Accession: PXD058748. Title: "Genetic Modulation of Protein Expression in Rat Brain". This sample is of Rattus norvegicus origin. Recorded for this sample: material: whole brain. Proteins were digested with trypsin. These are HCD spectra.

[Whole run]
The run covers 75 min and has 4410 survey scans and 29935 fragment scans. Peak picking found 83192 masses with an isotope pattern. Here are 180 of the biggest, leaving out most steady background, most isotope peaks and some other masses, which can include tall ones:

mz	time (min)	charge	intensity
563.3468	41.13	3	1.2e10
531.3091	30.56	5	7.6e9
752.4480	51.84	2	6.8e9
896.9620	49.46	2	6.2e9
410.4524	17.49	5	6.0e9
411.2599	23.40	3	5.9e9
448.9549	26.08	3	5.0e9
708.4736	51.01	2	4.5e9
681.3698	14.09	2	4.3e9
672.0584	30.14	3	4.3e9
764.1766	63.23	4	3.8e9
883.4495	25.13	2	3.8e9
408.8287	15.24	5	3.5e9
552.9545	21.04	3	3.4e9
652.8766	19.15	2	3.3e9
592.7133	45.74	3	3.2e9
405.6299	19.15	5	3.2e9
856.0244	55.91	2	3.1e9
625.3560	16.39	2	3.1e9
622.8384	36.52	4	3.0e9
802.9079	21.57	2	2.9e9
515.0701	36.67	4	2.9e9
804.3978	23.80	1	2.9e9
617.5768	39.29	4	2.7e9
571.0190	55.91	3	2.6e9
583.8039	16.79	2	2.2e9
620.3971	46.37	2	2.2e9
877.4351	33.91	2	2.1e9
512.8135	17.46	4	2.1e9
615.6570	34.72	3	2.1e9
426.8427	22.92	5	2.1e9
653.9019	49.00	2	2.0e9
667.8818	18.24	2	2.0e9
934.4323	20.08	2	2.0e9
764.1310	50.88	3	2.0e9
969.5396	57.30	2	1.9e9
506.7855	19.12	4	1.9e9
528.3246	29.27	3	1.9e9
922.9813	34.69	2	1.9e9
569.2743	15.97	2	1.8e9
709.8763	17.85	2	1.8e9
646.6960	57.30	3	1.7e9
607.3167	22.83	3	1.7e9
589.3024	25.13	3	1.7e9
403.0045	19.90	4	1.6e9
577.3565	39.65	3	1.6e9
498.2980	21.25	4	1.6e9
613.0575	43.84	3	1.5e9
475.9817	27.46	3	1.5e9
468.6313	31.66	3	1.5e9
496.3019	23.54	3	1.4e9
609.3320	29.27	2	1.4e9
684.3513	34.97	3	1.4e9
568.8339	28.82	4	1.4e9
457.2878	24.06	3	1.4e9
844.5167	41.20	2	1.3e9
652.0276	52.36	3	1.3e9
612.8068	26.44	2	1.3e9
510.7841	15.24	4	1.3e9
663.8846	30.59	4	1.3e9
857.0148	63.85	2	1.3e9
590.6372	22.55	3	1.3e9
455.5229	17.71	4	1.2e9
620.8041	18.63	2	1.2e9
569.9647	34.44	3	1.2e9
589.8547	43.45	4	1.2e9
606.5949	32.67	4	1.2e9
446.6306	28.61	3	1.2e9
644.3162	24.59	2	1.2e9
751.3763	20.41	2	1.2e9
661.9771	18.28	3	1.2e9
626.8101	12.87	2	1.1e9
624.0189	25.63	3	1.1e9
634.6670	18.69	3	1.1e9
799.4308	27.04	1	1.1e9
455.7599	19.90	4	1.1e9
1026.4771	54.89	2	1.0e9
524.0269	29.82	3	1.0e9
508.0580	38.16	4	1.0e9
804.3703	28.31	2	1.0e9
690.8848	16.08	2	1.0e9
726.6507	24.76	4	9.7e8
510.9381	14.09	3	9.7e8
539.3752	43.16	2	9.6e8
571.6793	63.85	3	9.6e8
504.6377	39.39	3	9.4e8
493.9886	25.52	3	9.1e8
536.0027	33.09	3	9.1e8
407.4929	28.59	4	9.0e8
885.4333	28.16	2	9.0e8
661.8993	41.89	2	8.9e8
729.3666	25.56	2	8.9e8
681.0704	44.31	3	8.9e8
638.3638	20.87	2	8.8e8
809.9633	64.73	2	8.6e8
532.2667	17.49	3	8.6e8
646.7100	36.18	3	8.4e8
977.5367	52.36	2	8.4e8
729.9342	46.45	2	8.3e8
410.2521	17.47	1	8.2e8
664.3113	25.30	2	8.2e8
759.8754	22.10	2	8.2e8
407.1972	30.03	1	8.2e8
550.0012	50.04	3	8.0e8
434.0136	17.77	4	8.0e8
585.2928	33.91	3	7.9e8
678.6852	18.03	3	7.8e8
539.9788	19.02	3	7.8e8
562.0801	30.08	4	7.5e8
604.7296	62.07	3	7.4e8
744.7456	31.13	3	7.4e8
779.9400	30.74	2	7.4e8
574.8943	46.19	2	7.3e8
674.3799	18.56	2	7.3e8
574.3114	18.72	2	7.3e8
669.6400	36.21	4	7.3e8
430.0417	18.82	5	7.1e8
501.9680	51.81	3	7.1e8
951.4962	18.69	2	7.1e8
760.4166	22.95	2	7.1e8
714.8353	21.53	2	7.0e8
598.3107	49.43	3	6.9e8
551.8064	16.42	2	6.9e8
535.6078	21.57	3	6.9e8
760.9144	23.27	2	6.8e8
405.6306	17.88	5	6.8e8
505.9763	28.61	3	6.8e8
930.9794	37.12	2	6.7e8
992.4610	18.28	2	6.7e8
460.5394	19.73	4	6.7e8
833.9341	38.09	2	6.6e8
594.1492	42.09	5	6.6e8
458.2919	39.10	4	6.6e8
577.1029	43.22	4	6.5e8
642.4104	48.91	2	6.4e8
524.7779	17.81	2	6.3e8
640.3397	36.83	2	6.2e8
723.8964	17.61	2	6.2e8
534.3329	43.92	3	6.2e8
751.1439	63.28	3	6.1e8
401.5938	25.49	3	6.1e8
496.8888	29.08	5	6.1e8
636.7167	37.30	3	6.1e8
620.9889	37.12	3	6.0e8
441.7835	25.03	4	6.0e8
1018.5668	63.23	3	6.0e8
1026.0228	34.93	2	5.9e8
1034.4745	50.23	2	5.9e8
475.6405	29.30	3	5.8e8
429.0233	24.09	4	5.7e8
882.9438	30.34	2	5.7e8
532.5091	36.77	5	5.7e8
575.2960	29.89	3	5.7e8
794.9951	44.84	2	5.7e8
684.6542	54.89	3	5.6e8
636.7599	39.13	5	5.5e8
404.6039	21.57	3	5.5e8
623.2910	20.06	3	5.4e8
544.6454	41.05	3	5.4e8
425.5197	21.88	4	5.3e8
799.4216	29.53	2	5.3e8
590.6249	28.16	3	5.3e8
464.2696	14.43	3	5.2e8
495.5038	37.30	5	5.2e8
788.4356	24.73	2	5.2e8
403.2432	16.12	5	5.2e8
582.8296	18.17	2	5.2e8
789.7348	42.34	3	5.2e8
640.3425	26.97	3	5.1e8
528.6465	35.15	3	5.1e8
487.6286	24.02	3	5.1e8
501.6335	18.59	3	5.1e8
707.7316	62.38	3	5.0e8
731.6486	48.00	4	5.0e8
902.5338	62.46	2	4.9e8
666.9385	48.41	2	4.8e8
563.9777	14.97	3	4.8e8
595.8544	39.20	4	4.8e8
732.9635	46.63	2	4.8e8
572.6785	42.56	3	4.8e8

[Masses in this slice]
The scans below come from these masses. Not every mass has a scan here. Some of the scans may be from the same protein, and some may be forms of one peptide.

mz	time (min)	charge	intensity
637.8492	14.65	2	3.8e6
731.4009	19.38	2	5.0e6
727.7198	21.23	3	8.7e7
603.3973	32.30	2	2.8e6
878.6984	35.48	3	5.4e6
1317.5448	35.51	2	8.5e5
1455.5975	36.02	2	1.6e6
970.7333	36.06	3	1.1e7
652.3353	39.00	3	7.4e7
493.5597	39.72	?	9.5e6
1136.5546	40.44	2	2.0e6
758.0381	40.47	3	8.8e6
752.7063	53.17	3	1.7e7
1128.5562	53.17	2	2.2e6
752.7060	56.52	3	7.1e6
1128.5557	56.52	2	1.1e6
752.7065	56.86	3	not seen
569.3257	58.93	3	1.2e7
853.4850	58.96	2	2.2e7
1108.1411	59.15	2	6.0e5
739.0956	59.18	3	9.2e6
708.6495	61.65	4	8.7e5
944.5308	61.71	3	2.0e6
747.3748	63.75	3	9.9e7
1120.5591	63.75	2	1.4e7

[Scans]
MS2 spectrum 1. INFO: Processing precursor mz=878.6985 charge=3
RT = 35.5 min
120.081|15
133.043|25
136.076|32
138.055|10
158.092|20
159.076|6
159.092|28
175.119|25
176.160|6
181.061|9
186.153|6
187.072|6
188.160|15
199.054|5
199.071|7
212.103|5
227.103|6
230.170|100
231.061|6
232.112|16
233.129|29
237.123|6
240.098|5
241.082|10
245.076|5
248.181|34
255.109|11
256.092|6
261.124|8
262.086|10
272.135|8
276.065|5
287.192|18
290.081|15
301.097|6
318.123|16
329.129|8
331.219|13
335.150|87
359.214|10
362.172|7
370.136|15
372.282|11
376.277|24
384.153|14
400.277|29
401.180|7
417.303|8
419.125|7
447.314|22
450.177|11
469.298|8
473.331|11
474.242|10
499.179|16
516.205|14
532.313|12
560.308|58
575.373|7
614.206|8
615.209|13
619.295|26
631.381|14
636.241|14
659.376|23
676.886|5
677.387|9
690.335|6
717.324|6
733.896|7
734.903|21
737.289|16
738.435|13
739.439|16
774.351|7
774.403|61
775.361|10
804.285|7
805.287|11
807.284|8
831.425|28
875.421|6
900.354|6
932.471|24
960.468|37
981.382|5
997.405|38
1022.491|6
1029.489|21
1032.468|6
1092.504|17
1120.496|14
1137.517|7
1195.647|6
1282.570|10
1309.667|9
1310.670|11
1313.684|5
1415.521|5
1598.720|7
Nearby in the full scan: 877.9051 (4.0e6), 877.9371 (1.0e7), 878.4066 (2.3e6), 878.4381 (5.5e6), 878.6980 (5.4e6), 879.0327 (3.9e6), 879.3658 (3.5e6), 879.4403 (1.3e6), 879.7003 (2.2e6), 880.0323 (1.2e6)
Best candidate: [TMT6plex]-GLC[Carbamidomethyl]VDGEC[Carbamidomethyl]VC[Carbamidomethyl]EEPYTGEDC[Carbamidomethyl]R (confidence 99%)
Peak identities:
- 133.04: immonium C(cam)
- 136.08: immonium Y
- 158.09: y(1)-NH3
- 175.12: y(1)
- 230.17: whole tag
- 287.19: b(1)
- 318.12: y(2)-NH3
- 335.15: y(2)
- 362.17: int(PYT)
- 372.28: a(2)
- 400.28: b(2)
- 419.13: int(C[Carbamidomethyl]EE)
- 450.18: y(3)
- 532.31: a(3)
- 560.31: b(3)
- 631.38: a(4)
- 636.24: y(5)
- 659.38: b(4)
- 737.29: y(6)
- 774.40: b(5)
- 831.43: b(6)
- 900.35: y(7)
- 932.47: a(7)
- 960.47: b(7)
- 997.41: y(8)
- 1092.50: a(8)
- 1120.50: b(8)
- 1415.52: y(11)

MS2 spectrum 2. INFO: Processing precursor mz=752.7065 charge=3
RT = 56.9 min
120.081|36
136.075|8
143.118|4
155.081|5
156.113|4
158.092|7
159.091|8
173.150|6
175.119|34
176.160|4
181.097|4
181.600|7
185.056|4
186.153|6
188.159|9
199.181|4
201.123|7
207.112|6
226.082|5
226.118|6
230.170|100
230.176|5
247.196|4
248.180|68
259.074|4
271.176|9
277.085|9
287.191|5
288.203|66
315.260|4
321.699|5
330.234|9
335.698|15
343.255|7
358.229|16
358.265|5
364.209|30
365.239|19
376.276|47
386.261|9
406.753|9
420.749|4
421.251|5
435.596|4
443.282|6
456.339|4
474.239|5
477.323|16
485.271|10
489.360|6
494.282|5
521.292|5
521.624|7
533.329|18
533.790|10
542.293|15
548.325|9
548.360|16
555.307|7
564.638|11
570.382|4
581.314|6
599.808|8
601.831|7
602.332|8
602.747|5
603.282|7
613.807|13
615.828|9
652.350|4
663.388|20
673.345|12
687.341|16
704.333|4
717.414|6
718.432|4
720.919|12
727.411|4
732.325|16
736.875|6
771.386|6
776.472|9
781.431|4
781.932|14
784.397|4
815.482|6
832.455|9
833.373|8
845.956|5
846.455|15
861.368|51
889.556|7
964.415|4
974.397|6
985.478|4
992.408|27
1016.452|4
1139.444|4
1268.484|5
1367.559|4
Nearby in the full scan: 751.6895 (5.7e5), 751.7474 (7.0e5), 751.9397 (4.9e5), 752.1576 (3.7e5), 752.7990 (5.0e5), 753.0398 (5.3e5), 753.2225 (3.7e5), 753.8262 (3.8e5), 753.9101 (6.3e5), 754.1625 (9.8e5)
Best candidate: [TMT6plex]-DEEEEMM[Oxidation]EVLLDATK[TMT6plex] (confidence 99%)
Peak identities:
- 230.17: whole tag
- 358.27: y(1)-H2O
- 376.28: y(1)
- 474.24: b(2)
- 477.32: y(2)
- 548.36: y(3)
- 603.28: b(3)
- 663.39: y(4)
- 704.33: a(4)
- 732.33: b(4)
- 776.47: y(5)
- 833.37: a(5)
- 861.37: b(5)
- 889.56: y(6)
- 964.42: a(6)
- 974.40: b(6)-H2O
- 992.41: b(6)
- 1139.44: b(7)
- 1268.48: b(8)
- 1367.56: b(9)

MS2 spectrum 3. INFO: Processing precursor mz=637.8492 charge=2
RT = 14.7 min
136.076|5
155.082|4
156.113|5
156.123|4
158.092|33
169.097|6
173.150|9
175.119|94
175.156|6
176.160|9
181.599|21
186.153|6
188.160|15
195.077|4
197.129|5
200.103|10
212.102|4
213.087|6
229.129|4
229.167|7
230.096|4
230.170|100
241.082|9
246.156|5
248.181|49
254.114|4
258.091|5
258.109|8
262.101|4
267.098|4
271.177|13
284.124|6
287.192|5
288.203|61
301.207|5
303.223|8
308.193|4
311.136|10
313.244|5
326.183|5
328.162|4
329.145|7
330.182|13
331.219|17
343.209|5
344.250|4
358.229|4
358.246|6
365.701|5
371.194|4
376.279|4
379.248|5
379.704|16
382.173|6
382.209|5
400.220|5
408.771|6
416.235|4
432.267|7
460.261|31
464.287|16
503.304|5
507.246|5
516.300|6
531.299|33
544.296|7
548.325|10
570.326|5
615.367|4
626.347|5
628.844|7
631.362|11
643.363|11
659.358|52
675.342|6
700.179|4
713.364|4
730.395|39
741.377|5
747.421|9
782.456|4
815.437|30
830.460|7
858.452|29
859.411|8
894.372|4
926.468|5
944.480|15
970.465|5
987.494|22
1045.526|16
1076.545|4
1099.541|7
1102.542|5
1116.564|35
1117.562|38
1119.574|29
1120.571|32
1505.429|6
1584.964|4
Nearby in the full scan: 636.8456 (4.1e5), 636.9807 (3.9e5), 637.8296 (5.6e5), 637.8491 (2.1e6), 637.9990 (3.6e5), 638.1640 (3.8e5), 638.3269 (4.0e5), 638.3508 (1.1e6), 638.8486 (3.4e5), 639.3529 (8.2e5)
Best candidate: [TMT6plex]-TEAQAQELR (confidence 99%)
Peak identities:
- 158.09: y(1)-NH3
- 175.12: y(1)
- 200.10: int(AQ)
- 230.17: whole tag
- 258.11: int(QE)
- 271.18: y(2)-NH3
- 288.20: y(2)
- 303.22: a(1)
- 311.14: int(EAQ-H2O)
- 328.16: int(QAQ)
- 329.15: int(EAQ)
- 331.22: b(1)
- 371.19: int(QEL)
- 400.22: y(3)-NH3
- 432.27: a(2)
- 460.26: b(2)
- 503.30: a(3)
- 531.30: b(3)
- 628.84: precursor-H2O(2+)
- 631.36: a(4)
- 659.36: b(4)
- 713.36: b(5)-NH3
- 730.40: b(5)
- 815.44: y(7)
- 830.46: a(6)
- 858.45: b(6)
- 926.47: y(8)-H2O
- 944.48: y(8)
- 970.47: b(7)-NH3
- 987.49: b(7)

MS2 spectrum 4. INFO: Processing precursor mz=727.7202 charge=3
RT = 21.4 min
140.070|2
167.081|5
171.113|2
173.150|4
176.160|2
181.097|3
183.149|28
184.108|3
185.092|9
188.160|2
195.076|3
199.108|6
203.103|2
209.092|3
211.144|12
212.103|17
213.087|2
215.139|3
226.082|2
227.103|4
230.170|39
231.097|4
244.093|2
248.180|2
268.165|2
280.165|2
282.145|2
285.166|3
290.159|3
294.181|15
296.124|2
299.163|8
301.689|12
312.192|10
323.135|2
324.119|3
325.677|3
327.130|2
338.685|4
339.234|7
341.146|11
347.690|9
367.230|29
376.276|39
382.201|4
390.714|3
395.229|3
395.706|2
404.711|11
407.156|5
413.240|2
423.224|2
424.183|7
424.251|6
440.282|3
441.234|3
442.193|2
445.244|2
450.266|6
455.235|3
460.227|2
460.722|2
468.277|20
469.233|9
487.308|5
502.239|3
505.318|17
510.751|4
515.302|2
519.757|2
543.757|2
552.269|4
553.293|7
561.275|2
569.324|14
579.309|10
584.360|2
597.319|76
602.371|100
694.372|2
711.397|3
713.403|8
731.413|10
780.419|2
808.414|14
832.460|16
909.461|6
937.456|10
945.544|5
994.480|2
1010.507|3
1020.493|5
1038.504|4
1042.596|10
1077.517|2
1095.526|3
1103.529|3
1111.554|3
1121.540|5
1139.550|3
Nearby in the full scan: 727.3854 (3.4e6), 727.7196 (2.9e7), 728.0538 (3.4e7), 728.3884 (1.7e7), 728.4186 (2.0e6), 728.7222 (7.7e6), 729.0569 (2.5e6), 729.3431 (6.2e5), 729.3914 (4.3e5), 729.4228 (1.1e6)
Best candidate: [TMT6plex]-HTEPNETTPLTEPEK[TMT6plex] (confidence 99%)
Peak identities:
- 171.11: int(TP-CO)
- 181.10: int(TP-H2O)
- 183.15: int(PL-CO)
- 184.11: int(PN-CO)
- 185.09: int(TT-H2O)
- 199.11: int(TP)
- 203.10: int(TT)
- 209.09: int(EP-H2O)
- 211.14: int(PL)
- 212.10: int(PN)
- 213.09: int(TE-H2O)
- 215.14: int(LT)
- 226.08: int(NE-H2O)
- 227.10: int(EP)
- 230.17: whole tag
- 231.10: int(TE)
- 244.09: int(NE)
- 290.16: b(3)-H2O(2+)
- 294.18: int(TPL-H2O)
- 299.16: b(3)(2+)
- 301.69: y(3)(2+)
- 312.19: int(TPL)
- 323.14: int(EPN-H2O)
- 338.69: b(4)-H2O(2+)
- 339.23: a(1)
- 341.15: int(EPN)
- 347.69: b(4)(2+)
- 367.23: b(1)
- 376.28: y(1)
- 395.71: b(5)-H2O(2+)
- 404.71: b(5)(2+)
- 413.24: int(TTPL)
- 440.28: a(2)
- 441.23: int(PLTE)
- 442.19: int(TEPN)
- 450.27: b(2)-H2O
- 460.23: b(6)-H2O(2+)
- 460.72: b(6)-NH3(2+)
- 468.28: b(2)
- 469.23: b(6)(2+)
- 487.31: y(2)-H2O
- 505.32: y(2)
- 510.75: b(7)-H2O(2+)
- 519.76: b(7)(2+)
- 561.28: b(8)-H2O(2+)
- 569.32: a(3)
- 579.31: b(3)-H2O
- 584.36: y(3)-H2O
- 597.32: b(3)
- 602.37: y(3)
- 694.37: b(4)
- 713.40: y(4)-H2O
- 731.41: y(4)
- 780.42: a(5)
- 808.41: b(5)
- 832.46: y(5)
- 909.46: a(6)
- 937.46: b(6)
- 945.54: y(6)
- 1010.51: a(7)
- 1020.49: b(7)-H2O
- 1038.50: b(7)
- 1042.60: y(7)
- 1111.55: a(8)
- 1121.54: b(8)-H2O
- 1139.55: b(8)

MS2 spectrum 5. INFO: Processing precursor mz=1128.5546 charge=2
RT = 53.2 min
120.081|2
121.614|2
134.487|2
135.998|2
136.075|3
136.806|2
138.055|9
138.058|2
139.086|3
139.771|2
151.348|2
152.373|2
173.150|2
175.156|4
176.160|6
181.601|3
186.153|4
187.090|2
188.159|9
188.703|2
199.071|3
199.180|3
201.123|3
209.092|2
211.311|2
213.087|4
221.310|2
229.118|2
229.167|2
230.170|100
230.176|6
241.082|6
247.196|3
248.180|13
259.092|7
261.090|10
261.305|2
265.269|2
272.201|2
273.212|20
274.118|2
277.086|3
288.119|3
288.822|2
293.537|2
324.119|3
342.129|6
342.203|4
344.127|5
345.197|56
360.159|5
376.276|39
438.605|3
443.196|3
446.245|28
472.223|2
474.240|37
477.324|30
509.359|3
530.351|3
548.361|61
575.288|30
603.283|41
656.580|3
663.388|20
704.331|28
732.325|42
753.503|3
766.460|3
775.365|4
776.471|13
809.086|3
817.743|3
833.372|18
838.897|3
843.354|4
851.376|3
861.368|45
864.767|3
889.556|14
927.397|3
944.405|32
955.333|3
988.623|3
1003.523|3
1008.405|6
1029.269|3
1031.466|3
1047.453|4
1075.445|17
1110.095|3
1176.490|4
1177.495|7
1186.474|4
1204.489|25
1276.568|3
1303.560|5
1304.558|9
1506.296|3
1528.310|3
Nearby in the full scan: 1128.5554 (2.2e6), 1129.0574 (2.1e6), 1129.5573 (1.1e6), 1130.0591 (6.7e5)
The same neutral mass as scan 2, in a different charge state, but 4 min earlier. A modification may sit on another residue here, which would move the fragments between the two sites. The peaks in common include that scan's b(4), b(5), y(1), y(2), y(3), y(4), y(5) and y(6).
Best candidate: [TMT6plex]-DEEEEM[Oxidation]MEVLLDATK[TMT6plex] (confidence 95%)
Peak identities:
- 201.12: int(EV-CO)
- 229.12: int(EV)
- 230.17: whole tag
- 241.08: int(EE-H2O)
- 259.09: int(EE)
- 261.09: int(ME)
- 277.09: int(EM[Oxidation])
- 288.12: int(DAT)
- 342.20: int(EVL)
- 345.20: b(1)
- 360.16: int(MEV)
- 376.28: y(1)
- 446.25: a(2)
- 474.24: b(2)
- 477.32: y(2)
- 530.35: y(3)-H2O
- 548.36: y(3)
- 575.29: a(3)
- 603.28: b(3)
- 663.39: y(4)
- 704.33: a(4)
- 732.33: b(4)
- 776.47: y(5)
- 833.37: a(5)
- 843.35: b(5)-H2O
- 861.37: b(5)
- 889.56: y(6)
- 944.41: b(6)-CH4SO
- 988.62: y(7)
- 1008.41: b(6)
- 1075.45: b(7)-CH4SO
- 1204.49: b(8)-CH4SO
- 1303.56: b(9)-CH4SO

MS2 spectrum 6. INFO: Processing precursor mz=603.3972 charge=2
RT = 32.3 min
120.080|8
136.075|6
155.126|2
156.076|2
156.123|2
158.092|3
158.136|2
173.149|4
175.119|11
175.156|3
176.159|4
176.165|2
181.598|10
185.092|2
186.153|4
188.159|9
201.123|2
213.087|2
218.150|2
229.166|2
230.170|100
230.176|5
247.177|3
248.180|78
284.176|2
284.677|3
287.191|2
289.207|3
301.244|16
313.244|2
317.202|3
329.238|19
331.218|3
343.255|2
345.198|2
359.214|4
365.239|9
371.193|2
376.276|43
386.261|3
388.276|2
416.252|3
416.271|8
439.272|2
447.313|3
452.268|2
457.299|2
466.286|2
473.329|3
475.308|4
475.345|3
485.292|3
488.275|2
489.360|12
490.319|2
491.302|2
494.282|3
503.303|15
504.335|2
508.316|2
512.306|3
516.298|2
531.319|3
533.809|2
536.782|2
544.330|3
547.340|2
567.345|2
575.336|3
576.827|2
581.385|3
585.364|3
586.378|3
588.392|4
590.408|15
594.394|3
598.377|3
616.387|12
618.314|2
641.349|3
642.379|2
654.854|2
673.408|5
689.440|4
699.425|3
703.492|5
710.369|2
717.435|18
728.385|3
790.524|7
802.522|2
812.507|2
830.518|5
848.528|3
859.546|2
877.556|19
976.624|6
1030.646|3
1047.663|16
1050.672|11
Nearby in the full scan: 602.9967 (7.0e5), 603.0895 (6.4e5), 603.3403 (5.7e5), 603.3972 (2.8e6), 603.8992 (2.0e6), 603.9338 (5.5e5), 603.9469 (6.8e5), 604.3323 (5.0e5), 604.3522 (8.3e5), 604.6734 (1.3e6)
Best candidate: [TMT6plex]-VSSLTLK[TMT6plex] (confidence 99%)
Peak identities:
- 230.17: whole tag
- 301.24: a(1)
- 329.24: b(1)
- 376.28: y(1)
- 388.28: a(2)
- 416.27: b(2)
- 475.31: a(3)
- 485.29: b(3)-H2O
- 489.36: y(2)
- 503.30: b(3)
- 588.39: a(4)
- 590.41: y(3)
- 594.39: precursor-H2O(2+)
- 598.38: b(4)-H2O
- 616.39: b(4)
- 689.44: a(5)
- 699.43: b(5)-H2O
- 703.49: y(4)
- 717.44: b(5)
- 790.52: y(5)
- 802.52: a(6)
- 812.51: b(6)-H2O
- 830.52: b(6)
- 859.55: y(6)-H2O
- 877.56: y(6)

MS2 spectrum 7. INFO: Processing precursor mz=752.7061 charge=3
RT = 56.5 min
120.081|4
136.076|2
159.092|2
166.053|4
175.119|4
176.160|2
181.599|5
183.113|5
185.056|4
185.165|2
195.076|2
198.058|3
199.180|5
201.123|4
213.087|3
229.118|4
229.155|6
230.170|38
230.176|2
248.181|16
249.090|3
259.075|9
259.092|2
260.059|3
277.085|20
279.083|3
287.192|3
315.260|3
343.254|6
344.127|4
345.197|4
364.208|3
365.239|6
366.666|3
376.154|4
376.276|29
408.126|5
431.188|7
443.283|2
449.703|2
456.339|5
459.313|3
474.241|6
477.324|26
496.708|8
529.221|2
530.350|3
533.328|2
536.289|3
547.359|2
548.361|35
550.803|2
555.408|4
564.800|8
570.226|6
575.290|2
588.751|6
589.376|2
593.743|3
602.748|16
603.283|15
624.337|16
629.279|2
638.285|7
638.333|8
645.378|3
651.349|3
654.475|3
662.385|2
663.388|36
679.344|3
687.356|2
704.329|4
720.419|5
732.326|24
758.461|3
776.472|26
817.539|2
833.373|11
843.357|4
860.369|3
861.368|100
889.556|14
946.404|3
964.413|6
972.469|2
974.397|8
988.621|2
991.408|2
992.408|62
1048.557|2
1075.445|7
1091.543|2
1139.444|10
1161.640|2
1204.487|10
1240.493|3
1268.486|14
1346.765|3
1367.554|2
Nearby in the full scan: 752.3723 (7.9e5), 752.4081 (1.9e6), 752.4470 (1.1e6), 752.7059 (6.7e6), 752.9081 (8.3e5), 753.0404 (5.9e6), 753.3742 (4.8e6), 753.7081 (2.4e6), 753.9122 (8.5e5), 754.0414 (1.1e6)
The same precursor as scan 2 and at about the same time. Shared peaks include that scan's b(8), b(9), y(1), y(2), y(3), y(4), y(5) and y(6).
Best candidate: [TMT6plex]-DEEEEMM[Oxidation]EVLLDATK[TMT6plex] (confidence 99%)
Peak identities:
- 201.12: int(EV-CO)
- 229.12: int(EV)
- 230.17: whole tag
- 249.09: int(M[Oxidation]E-CO)
- 259.08: int(M[Oxidation]E-H2O)
- 259.09: int(EE)
- 277.09: int(M[Oxidation]E)
- 279.08: int(MM[Oxidation])
- 345.20: b(1)
- 376.15: int(M[Oxidation]EV)
- 376.28: y(1)
- 408.13: int(EMM[Oxidation])
- 459.31: y(2)-H2O
- 474.24: b(2)
- 477.32: y(2)
- 530.35: y(3)-H2O
- 548.36: y(3)
- 575.29: a(3)
- 603.28: b(3)
- 624.34: y(9)-NH3(2+)
- 645.38: y(4)-H2O
- 663.39: y(4)
- 704.33: a(4)
- 732.33: b(4)
- 758.46: y(5)-H2O
- 776.47: y(5)
- 833.37: a(5)
- 843.36: b(5)-H2O
- 861.37: b(5)
- 889.56: y(6)
- 964.41: a(6)
- 974.40: b(6)-H2O
- 988.62: y(7)
- 992.41: b(6)
- 1075.45: b(7)-CH4SO
- 1139.44: b(7)
- 1204.49: b(8)-CH4SO
- 1240.49: a(8)
- 1268.49: b(8)
- 1367.55: b(9)
Further peaks fit a co-eluting peptide: [TMT6plex]-LLVVYPWTQR (2+, m/z 752.45): y(1) 175.12, b(2) 456.34, b(3) 555.41, b(4) 654.48, y(5) 687.36, b(5) 817.54, y(8) 1048.56, y(9) 1161.64

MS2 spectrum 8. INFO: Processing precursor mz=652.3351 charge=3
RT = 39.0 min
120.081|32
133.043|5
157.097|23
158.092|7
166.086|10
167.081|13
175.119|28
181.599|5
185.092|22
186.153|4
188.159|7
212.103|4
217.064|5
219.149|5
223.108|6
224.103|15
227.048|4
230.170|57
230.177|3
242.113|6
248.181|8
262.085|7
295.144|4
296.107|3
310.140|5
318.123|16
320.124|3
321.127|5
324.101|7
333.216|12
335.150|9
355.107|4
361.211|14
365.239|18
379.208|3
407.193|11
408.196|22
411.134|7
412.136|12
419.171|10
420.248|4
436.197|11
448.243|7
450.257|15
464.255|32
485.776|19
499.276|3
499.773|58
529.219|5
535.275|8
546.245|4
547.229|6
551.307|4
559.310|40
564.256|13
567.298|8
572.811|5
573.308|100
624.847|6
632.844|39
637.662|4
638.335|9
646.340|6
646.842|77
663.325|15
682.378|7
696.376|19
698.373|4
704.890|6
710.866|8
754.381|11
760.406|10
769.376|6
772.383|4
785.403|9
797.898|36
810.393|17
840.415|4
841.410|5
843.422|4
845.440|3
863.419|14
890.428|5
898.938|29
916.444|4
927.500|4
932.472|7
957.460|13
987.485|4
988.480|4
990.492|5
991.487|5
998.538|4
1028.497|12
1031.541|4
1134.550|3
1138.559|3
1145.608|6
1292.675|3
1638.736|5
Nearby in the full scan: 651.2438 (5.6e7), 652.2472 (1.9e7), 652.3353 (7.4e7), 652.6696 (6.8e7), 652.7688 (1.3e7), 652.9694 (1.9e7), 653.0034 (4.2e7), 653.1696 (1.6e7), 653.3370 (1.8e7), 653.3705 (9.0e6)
Best candidate: [TMT6plex]-M[Oxidation]ASQWQGM[Oxidation]RTSVRR (confidence 25%); or anything else (confidence 75%)
Peak identities:
- 158.09: y(1)-NH3
- 175.12: y(1)
- 230.17: whole tag
- 420.25: a(2)
- 448.24: b(2)
- 535.28: b(3)
- 646.84: y(10)(2+)
- 710.87: y(11)(2+)
- 754.38: y(12)(2+)
- 1292.68: y(10)

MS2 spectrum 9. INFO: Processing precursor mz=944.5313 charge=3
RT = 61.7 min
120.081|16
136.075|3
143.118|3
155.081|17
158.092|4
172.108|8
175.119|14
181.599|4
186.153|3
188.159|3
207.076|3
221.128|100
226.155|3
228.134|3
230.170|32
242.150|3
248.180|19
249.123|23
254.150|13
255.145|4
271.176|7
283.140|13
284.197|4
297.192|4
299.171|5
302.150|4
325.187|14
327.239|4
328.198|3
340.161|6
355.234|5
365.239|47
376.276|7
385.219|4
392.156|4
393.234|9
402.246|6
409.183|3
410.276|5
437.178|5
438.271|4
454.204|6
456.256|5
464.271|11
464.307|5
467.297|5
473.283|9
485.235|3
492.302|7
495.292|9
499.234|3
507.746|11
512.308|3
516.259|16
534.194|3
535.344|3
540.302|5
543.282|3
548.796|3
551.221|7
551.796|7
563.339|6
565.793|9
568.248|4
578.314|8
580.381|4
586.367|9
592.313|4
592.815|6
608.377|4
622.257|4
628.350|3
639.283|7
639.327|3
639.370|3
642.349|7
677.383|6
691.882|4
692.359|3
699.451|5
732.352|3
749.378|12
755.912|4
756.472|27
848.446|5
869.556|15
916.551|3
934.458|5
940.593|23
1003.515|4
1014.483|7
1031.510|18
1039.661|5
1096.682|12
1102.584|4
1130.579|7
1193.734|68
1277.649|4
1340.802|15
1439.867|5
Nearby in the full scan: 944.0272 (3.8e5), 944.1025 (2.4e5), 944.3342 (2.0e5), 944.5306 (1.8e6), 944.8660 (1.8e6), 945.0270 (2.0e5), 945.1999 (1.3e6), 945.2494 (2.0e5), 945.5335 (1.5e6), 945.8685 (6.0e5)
Best candidate: [TMT6plex]-TFIPGQGNNAYVFPGVALGIIAGGIR (confidence 99%)
Peak identities:
- 120.08: immonium F
- 136.08: immonium Y
- 158.09: y(1)-NH3
- 175.12: y(1)
- 228.13: int(GVA)
- 230.17: whole tag
- 242.15: int(ALG)
- 254.15: int(PGV)
- 271.18: y(2)-NH3
- 283.14: int(PGQ)
- 284.20: int(VAL)
- 299.17: int(IAGG)
- 302.15: int(FPG)
- 325.19: int(PGVA)
- 328.20: y(3)-NH3
- 340.16: int(PGQG)
- 355.23: int(ALGI)
- 385.22: y(4)-NH3
- 402.25: y(4)
- 438.27: int(PGVAL)
- 454.20: int(PGQGN)
- 456.26: y(5)-NH3
- 473.28: y(5)
- 495.29: int(PGVALG)
- 568.25: int(PGQGNN)
- 586.37: y(6)
- 699.45: y(7)
- 756.47: y(8)
- 869.56: y(9)
- 940.59: y(10)
- 1039.66: y(11)
- 1096.68: y(12)
- 1193.73: y(13)
- 1340.80: y(14)
- 1439.87: y(15)

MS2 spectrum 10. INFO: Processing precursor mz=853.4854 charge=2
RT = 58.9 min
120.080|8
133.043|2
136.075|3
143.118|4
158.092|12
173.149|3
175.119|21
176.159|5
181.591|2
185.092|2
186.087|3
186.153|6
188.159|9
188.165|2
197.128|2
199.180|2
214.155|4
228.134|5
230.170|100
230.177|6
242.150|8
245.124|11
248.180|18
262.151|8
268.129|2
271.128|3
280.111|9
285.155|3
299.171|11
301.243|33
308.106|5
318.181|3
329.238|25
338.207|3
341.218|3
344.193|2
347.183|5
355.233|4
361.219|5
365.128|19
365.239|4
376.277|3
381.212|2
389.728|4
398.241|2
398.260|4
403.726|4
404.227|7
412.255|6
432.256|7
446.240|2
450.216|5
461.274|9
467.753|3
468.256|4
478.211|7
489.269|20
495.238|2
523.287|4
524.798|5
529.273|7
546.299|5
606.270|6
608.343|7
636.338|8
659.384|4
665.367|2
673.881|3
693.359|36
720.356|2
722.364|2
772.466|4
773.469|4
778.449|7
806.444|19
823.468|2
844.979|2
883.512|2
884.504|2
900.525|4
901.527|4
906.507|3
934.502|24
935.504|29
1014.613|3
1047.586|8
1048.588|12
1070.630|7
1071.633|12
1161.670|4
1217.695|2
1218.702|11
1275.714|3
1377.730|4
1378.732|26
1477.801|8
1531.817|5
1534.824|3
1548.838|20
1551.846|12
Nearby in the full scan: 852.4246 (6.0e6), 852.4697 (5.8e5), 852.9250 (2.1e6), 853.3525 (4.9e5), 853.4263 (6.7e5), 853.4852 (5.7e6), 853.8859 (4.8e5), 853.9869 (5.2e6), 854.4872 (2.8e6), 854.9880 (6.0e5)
Best candidate: [TMT6plex]-VC[Carbamidomethyl]FGIQLLNAVSR (confidence 99%)
Peak identities:
- 120.08: immonium F
- 133.04: immonium C(cam)
- 158.09: y(1)-NH3
- 175.12: y(1)
- 230.17: whole tag
- 245.12: y(2)-NH3
- 262.15: y(2)
- 285.16: int(NAV)
- 299.17: int(GIQ)
- 301.24: a(1)
- 318.18: int(FGI)
- 329.24: b(1)
- 341.22: int(LLN)
- 344.19: y(3)-NH3
- 355.23: int(IQL)
- 361.22: y(3)
- 365.13: int(C[Carbamidomethyl]FG)
- 398.24: int(LNAV)
- 412.26: int(GIQL)
- 432.26: y(4)
- 446.24: int(FGIQ)
- 461.27: a(2)
- 478.21: int(C[Carbamidomethyl]FGI)
- 489.27: b(2)
- 529.27: y(5)-NH3
- 546.30: y(5)
- 608.34: a(3)
- 636.34: b(3)
- 659.38: y(6)
- 665.37: a(4)
- 693.36: b(4)
- 772.47: y(7)
- 778.45: a(5)
- 806.44: b(5)
- 844.98: precursor-NH3(2+)
- 900.53: y(8)
- 901.53: y(8) isotope
- 906.51: a(6)
- 934.50: b(6)
- 1047.59: b(7)
- 1070.63: y(10)
- 1217.70: y(11)
- 1377.73: y(12)

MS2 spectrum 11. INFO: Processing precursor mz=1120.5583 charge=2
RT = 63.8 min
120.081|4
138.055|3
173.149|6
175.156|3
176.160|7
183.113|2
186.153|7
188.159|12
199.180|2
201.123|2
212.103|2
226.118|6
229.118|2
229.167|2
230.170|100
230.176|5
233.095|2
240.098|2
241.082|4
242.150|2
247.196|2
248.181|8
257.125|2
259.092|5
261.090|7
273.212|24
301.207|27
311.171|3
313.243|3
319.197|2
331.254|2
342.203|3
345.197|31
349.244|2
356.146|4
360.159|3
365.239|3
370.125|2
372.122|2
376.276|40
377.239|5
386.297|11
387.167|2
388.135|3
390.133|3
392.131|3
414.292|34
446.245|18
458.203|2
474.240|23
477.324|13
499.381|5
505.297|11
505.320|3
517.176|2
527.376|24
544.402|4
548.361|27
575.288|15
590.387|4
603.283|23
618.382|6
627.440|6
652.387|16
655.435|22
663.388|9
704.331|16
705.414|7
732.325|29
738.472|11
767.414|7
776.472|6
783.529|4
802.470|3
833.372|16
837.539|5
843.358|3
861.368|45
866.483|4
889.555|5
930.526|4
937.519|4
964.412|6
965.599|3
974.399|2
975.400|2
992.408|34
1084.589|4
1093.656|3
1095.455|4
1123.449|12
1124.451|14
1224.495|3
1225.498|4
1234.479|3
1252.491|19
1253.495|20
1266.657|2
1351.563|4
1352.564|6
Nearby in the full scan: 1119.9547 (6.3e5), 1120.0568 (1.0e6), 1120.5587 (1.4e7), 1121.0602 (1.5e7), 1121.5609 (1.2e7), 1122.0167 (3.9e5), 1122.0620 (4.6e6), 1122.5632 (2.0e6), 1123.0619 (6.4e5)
Compared with scan 5, this peptide measures about 15.99 Da lighter. The peaks in common include scan 5's b(4), b(5), y(1), y(2), y(3), y(4), y(5) and y(6). Shifted by that mass: that scan's b(6) to 992.41.
Best candidate: [TMT6plex]-DEEEEMMEVLLDATK[TMT6plex] (confidence 99%)
Peak identities:
- 230.17: whole tag
- 342.20: int(EVL)
- 345.20: b(1)
- 360.16: int(MEV)
- 370.13: int(EEE-H2O)
- 372.12: int(EEM-H2O)
- 376.28: y(1)
- 388.14: int(EEE)
- 390.13: int(EEM)
- 392.13: int(EMM)
- 446.25: a(2)
- 474.24: b(2)
- 477.32: y(2)
- 517.18: int(EEEE)
- 548.36: y(3)
- 575.29: a(3)
- 603.28: b(3)
- 663.39: y(4)
- 704.33: a(4)
- 732.33: b(4)
- 776.47: y(5)
- 833.37: a(5)
- 843.36: b(5)-H2O
- 861.37: b(5)
- 889.56: y(6)
- 964.41: a(6)
- 974.40: b(6)-H2O
- 975.40: b(6)-H2O isotope
- 992.41: b(6)
- 1095.46: a(7)
- 1123.45: b(7)
- 1124.45: b(7) isotope
- 1224.50: a(8)
- 1225.50: a(8) isotope
- 1234.48: b(8)-H2O
- 1252.49: b(8)
- 1253.50: b(8) isotope
- 1351.56: b(9)
- 1352.56: b(9) isotope

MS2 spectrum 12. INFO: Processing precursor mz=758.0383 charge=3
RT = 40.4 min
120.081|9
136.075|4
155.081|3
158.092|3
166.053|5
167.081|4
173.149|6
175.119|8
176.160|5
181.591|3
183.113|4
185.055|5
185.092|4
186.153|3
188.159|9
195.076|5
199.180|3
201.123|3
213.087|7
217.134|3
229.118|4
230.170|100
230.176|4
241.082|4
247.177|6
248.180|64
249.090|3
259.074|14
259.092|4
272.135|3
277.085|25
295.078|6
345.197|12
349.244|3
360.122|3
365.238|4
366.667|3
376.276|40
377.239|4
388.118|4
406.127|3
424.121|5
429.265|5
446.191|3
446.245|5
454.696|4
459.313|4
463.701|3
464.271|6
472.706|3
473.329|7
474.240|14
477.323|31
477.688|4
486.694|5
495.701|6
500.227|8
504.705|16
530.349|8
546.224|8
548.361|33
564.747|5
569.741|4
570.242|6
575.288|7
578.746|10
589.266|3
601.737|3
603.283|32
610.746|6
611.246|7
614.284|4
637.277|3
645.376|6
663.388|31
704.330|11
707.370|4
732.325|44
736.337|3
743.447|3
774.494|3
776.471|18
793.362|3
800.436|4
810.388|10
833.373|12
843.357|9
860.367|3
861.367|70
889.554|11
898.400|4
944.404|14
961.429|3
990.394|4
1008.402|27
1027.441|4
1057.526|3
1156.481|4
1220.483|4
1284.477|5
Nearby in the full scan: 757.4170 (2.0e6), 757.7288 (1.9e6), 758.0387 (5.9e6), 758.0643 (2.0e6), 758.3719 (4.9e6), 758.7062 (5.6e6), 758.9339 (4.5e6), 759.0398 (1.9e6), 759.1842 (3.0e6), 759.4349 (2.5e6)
Compared with scan 2, the neutral mass is about 16.00 Da heavier. The peaks in common include that scan's b(4), b(5), y(1), y(2), y(3), y(4), y(5) and y(6). Shifted by that mass: scan 2's b(6) to 1008.40, b(8) to 1284.48.
Best candidate: [TMT6plex]-DEEEEM[Oxidation]M[Oxidation]EVLLDATK[TMT6plex] (confidence 99%)
Peak identities:
- 201.12: int(EV-CO)
- 229.12: int(EV)
- 230.17: whole tag
- 241.08: int(EE-H2O)
- 249.09: int(EM[Oxidation]-CO)
- 259.07: int(EM[Oxidation]-H2O)
- 259.09: int(EE)
- 277.09: int(EM[Oxidation])
- 295.08: int(M[Oxidation]M[Oxidation])
- 345.20: b(1)
- 376.28: y(1)
- 388.12: int(EEM[Oxidation]-H2O)
- 406.13: int(EEM[Oxidation])
- 424.12: int(EM[Oxidation]M[Oxidation])
- 446.25: a(2)
- 459.31: y(2)-H2O
- 474.24: b(2)
- 477.32: y(2)
- 530.35: y(3)-H2O
- 548.36: y(3)
- 575.29: a(3)
- 603.28: b(3)
- 645.38: y(4)-H2O
- 663.39: y(4)
- 704.33: a(4)
- 732.33: b(4)
- 776.47: y(5)
- 833.37: a(5)
- 843.36: b(5)-H2O
- 861.37: b(5)
- 889.55: y(6)
- 944.40: b(6)-CH4SO
- 990.39: b(6)-H2O
- 1008.40: b(6)
- 1220.48: b(8)-CH4SO
- 1284.48: b(8)

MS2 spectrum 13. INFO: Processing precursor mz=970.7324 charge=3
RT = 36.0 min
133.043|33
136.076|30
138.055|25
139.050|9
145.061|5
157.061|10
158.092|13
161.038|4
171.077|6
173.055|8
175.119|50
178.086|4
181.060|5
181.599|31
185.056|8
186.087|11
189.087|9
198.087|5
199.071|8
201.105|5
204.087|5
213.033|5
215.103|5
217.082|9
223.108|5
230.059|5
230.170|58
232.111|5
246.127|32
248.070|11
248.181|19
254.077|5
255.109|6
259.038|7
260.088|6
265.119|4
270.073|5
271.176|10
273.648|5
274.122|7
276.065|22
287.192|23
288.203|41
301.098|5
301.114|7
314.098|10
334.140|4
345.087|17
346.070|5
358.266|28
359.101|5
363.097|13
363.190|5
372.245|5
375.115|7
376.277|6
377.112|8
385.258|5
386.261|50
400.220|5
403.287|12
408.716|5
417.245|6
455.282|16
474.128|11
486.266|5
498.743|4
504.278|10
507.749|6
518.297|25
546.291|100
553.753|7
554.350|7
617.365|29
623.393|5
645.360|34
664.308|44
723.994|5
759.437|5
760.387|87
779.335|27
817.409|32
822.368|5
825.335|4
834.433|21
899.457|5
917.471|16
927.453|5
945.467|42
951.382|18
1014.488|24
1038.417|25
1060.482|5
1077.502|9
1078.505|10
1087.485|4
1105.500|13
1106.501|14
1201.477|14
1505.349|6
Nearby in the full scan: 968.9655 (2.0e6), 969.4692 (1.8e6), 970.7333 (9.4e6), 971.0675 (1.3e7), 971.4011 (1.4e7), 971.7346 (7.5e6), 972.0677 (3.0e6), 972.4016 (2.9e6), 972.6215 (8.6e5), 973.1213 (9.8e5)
Best candidate: [TMT6plex]-GVC[Carbamidomethyl]VDGQC[Carbamidomethyl]IC[Carbamidomethyl]DSEYSGDDC[Carbamidomethyl]SELR (confidence 99%)
Peak identities:
- 133.04: immonium C(cam)
- 136.08: immonium Y
- 145.06: int(SG)
- 158.09: y(1)-NH3
- 173.06: int(DG)
- 175.12: y(1)
- 186.09: int(GQ)
- 189.09: int(SE-CO)
- 199.07: int(SE-H2O)
- 215.10: int(VD)
- 217.08: int(SE)
- 230.06: int(C[Carbamidomethyl]S-H2O)
- 230.17: whole tag
- 246.13: int(C[Carbamidomethyl]I-CO)
- 248.07: int(C[Carbamidomethyl]S)
- 260.09: int(SGD)
- 271.18: y(2)-NH3
- 274.12: int(C[Carbamidomethyl]I)
- 276.07: int(C[Carbamidomethyl]D)
- 287.19: b(1)
- 288.20: y(2)
- 301.11: int(DGQ)
- 345.09: int(C[Carbamidomethyl]DS-H2O)
- 358.27: a(2)
- 359.10: int(C[Carbamidomethyl]SE-H2O)
- 363.10: int(C[Carbamidomethyl]DS)
- 375.12: int(SGDD)
- 377.11: int(C[Carbamidomethyl]SE)
- 386.26: b(2)
- 400.22: y(3)-NH3
- 417.25: y(3)
- 486.27: y(4)-H2O
- 504.28: y(4)
- 518.30: a(3)
- 546.29: b(3)
- 617.37: a(4)
- 645.36: b(4)
- 664.31: y(5)
- 760.39: b(5)
- 779.34: y(6)
- 817.41: b(6)
- 917.47: a(7)
- 927.45: b(7)-H2O
- 945.47: b(7)
- 951.38: y(8)
- 1038.42: y(9)
- 1077.50: a(8)
- 1078.51: a(8) isotope
- 1087.49: b(8)-H2O
- 1105.50: b(8)
- 1106.50: b(8) isotope
- 1201.48: y(10)

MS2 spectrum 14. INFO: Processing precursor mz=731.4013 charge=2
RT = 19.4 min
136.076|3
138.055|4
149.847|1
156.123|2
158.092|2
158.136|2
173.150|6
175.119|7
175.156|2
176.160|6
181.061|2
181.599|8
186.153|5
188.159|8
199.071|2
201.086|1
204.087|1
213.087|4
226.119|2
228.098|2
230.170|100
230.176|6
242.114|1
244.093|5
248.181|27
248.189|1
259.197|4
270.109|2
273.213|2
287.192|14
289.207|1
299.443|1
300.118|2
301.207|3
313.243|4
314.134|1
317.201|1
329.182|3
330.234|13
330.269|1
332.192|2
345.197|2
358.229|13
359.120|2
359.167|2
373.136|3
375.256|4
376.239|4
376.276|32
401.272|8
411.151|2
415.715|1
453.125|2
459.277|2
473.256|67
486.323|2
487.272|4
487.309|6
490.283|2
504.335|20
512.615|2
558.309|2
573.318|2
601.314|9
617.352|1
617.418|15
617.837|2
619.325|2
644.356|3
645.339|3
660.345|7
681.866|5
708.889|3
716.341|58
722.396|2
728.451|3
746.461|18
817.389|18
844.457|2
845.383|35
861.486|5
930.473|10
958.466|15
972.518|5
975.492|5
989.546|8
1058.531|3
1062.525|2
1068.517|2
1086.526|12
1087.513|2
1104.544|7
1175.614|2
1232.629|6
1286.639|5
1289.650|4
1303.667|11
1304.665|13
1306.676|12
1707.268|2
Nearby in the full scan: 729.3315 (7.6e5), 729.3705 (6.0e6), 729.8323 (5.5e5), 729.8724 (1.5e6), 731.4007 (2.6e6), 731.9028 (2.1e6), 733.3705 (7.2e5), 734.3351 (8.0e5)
Best candidate: [TMT6plex]-GADQDELQK[TMT6plex] (confidence 99%)
Peak identities:
- 230.17: whole tag
- 244.09: int(DQ)
- 259.20: a(1)
- 287.19: b(1)
- 330.23: a(2)
- 358.23: b(2)
- 359.12: int(DQD)
- 373.14: int(QDE)
- 376.28: y(1)
- 473.26: b(3)
- 486.32: y(2)-H2O
- 487.31: y(2)-NH3
- 504.34: y(2)
- 573.32: a(4)
- 601.31: b(4)
- 617.42: y(3)
- 716.34: b(5)
- 722.40: precursor-H2O(2+)
- 728.45: y(4)-H2O
- 746.46: y(4)
- 817.39: a(6)
- 844.46: y(5)-NH3
- 845.38: b(6)
- 861.49: y(5)
- 930.47: a(7)
- 958.47: b(7)
- 972.52: y(6)-NH3
- 989.55: y(6)
- 1058.53: a(8)
- 1068.52: b(8)-H2O
- 1086.53: b(8)
- 1175.61: y(8)

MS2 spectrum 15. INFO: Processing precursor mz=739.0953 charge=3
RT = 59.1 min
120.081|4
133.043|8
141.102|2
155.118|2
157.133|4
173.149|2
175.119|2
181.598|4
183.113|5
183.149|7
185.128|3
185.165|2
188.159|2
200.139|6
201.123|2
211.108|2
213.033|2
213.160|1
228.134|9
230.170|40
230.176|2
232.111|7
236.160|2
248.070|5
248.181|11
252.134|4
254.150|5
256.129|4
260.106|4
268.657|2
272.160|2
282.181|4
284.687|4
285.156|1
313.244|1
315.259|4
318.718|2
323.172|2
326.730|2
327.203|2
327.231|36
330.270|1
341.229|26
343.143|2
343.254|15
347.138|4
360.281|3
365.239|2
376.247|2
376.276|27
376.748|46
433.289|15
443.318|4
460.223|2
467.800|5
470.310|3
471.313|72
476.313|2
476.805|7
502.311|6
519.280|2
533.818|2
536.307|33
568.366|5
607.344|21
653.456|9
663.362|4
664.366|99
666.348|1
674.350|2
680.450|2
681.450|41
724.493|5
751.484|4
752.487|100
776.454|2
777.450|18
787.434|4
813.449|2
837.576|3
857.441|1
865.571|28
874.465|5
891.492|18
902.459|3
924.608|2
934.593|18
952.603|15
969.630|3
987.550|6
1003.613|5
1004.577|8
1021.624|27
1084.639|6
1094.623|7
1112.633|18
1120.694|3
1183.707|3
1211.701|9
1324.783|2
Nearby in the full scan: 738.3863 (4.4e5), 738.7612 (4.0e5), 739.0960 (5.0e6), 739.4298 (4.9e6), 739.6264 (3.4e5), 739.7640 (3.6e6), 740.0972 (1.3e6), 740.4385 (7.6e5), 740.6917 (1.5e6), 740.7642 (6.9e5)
Best candidate: [TMT6plex]-LQPIALSC[Carbamidomethyl]VLNIGAC[Carbamidomethyl]K[TMT6plex] (confidence 99%)
Peak identities:
- 133.04: immonium C(cam)
- 157.13: int(IA-CO)
- 183.11: int(LS-H2O)
- 185.13: int(IA)
- 185.17: int(VL-CO)
- 200.14: int(LN-CO)
- 201.12: int(LS)
- 213.16: int(VL)
- 228.13: int(LN)
- 230.17: whole tag
- 232.11: int(C[Carbamidomethyl]V-CO)
- 248.07: int(SC[Carbamidomethyl])
- 254.15: int(ALS-H2O)
- 260.11: int(C[Carbamidomethyl]V)
- 268.66: y(2)(2+)
- 272.16: int(ALS)
- 282.18: int(PIA)
- 285.16: int(NIG)
- 315.26: a(1)
- 327.20: int(VLN)
- 343.25: b(1)
- 347.14: int(SC[Carbamidomethyl]V)
- 376.28: y(1)
- 443.32: a(2)
- 460.22: int(LSC[Carbamidomethyl]V)
- 471.31: b(2)
- 519.28: y(2)-NH3
- 536.31: y(2)
- 568.37: b(3)
- 607.34: y(3)
- 653.46: a(4)
- 664.37: y(4)
- 681.45: b(4)
- 724.49: a(5)
- 752.49: b(5)
- 777.45: y(5)
- 837.58: a(6)
- 865.57: b(6)
- 874.47: y(6)-NH3
- 891.49: y(6)
- 924.61: a(7)
- 934.59: b(7)-H2O
- 952.60: b(7)
- 987.55: y(7)-NH3
- 1004.58: y(7)
- 1084.64: a(8)
- 1094.62: b(8)-H2O
- 1112.63: b(8)
- 1183.71: a(9)
- 1211.70: b(9)
- 1324.78: b(10)

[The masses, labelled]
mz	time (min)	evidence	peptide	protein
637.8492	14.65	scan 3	[TMT6plex]-TEAQAQELR	Fyco1
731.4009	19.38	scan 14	[TMT6plex]-GADQDELQK[TMT6plex]	Fyco1
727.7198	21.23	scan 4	[TMT6plex]-HTEPNETTPLTEPEK[TMT6plex]	Ncam1
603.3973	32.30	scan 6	[TMT6plex]-VSSLTLK[TMT6plex]	Ncam1
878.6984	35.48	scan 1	[TMT6plex]-GLC[Carbamidomethyl]VDGEC[Carbamidomethyl]VC[Carbamidomethyl]EEPYTGEDC[Carbamidomethyl]R	Tnr
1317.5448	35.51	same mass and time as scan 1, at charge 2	[TMT6plex]-GLC[Carbamidomethyl]VDGEC[Carbamidomethyl]VC[Carbamidomethyl]EEPYTGEDC[Carbamidomethyl]R	Tnr
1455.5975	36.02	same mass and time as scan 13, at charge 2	[TMT6plex]-GVC[Carbamidomethyl]VDGQC[Carbamidomethyl]IC[Carbamidomethyl]DSEYSGDDC[Carbamidomethyl]SELR	Tnr
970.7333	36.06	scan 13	[TMT6plex]-GVC[Carbamidomethyl]VDGQC[Carbamidomethyl]IC[Carbamidomethyl]DSEYSGDDC[Carbamidomethyl]SELR	Tnr
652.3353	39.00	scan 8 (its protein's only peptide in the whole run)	[TMT6plex]-M[Oxidation]ASQWQGM[Oxidation]RTSVRR (only a guess)	Pimreg, if the peptide is right (rests on one peptide)
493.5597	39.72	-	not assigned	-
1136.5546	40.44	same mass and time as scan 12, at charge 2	[TMT6plex]-DEEEEM[Oxidation]M[Oxidation]EVLLDATK[TMT6plex]	Tnr
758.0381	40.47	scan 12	[TMT6plex]-DEEEEM[Oxidation]M[Oxidation]EVLLDATK[TMT6plex]	Tnr
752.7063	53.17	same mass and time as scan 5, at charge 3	[TMT6plex]-DEEEEM[Oxidation]MEVLLDATK[TMT6plex]	Tnr
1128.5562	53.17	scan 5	[TMT6plex]-DEEEEM[Oxidation]MEVLLDATK[TMT6plex]	Tnr
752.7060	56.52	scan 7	[TMT6plex]-DEEEEMM[Oxidation]EVLLDATK[TMT6plex]	Tnr
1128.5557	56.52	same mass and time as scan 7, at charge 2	[TMT6plex]-DEEEEMM[Oxidation]EVLLDATK[TMT6plex]	Tnr
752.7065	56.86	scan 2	[TMT6plex]-DEEEEMM[Oxidation]EVLLDATK[TMT6plex]	Tnr
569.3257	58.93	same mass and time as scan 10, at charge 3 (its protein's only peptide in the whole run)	[TMT6plex]-VC[Carbamidomethyl]FGIQLLNAVSR	Mgll (rests on one peptide)
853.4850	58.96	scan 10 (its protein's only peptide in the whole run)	[TMT6plex]-VC[Carbamidomethyl]FGIQLLNAVSR	Mgll (rests on one peptide)
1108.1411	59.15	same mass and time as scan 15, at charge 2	[TMT6plex]-LQPIALSC[Carbamidomethyl]VLNIGAC[Carbamidomethyl]K[TMT6plex]	Ppid
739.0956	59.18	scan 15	[TMT6plex]-LQPIALSC[Carbamidomethyl]VLNIGAC[Carbamidomethyl]K[TMT6plex]	Ppid
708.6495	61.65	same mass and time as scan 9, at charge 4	[TMT6plex]-TFIPGQGNNAYVFPGVALGIIAGGIR	Me3
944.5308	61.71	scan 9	[TMT6plex]-TFIPGQGNNAYVFPGVALGIIAGGIR	Me3
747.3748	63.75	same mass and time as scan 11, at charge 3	[TMT6plex]-DEEEEMMEVLLDATK[TMT6plex]	Tnr
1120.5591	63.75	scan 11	[TMT6plex]-DEEEEMMEVLLDATK[TMT6plex]	Tnr

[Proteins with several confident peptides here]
- Scans 1, 2, 5, 7, 11, 12 and 13: 3 peptides of Tenascin-R (Tnr, Q05546). These scans cover residues 212-234, 243-262 and 811-825 of its 1356 residues.
- Scans 3 and 14: 2 peptides of FYVE and coiled-coil domain-containing protein 1 (Fyco1, D3Z9D2). These scans cover residues 586-594 and 701-709 of its 1451 residues.
- Scans 4 and 6: 2 peptides of Neural cell adhesion molecule 1 (Ncam1, P13596). These scans cover residues 378-384 and 806-820 of its 858 residues.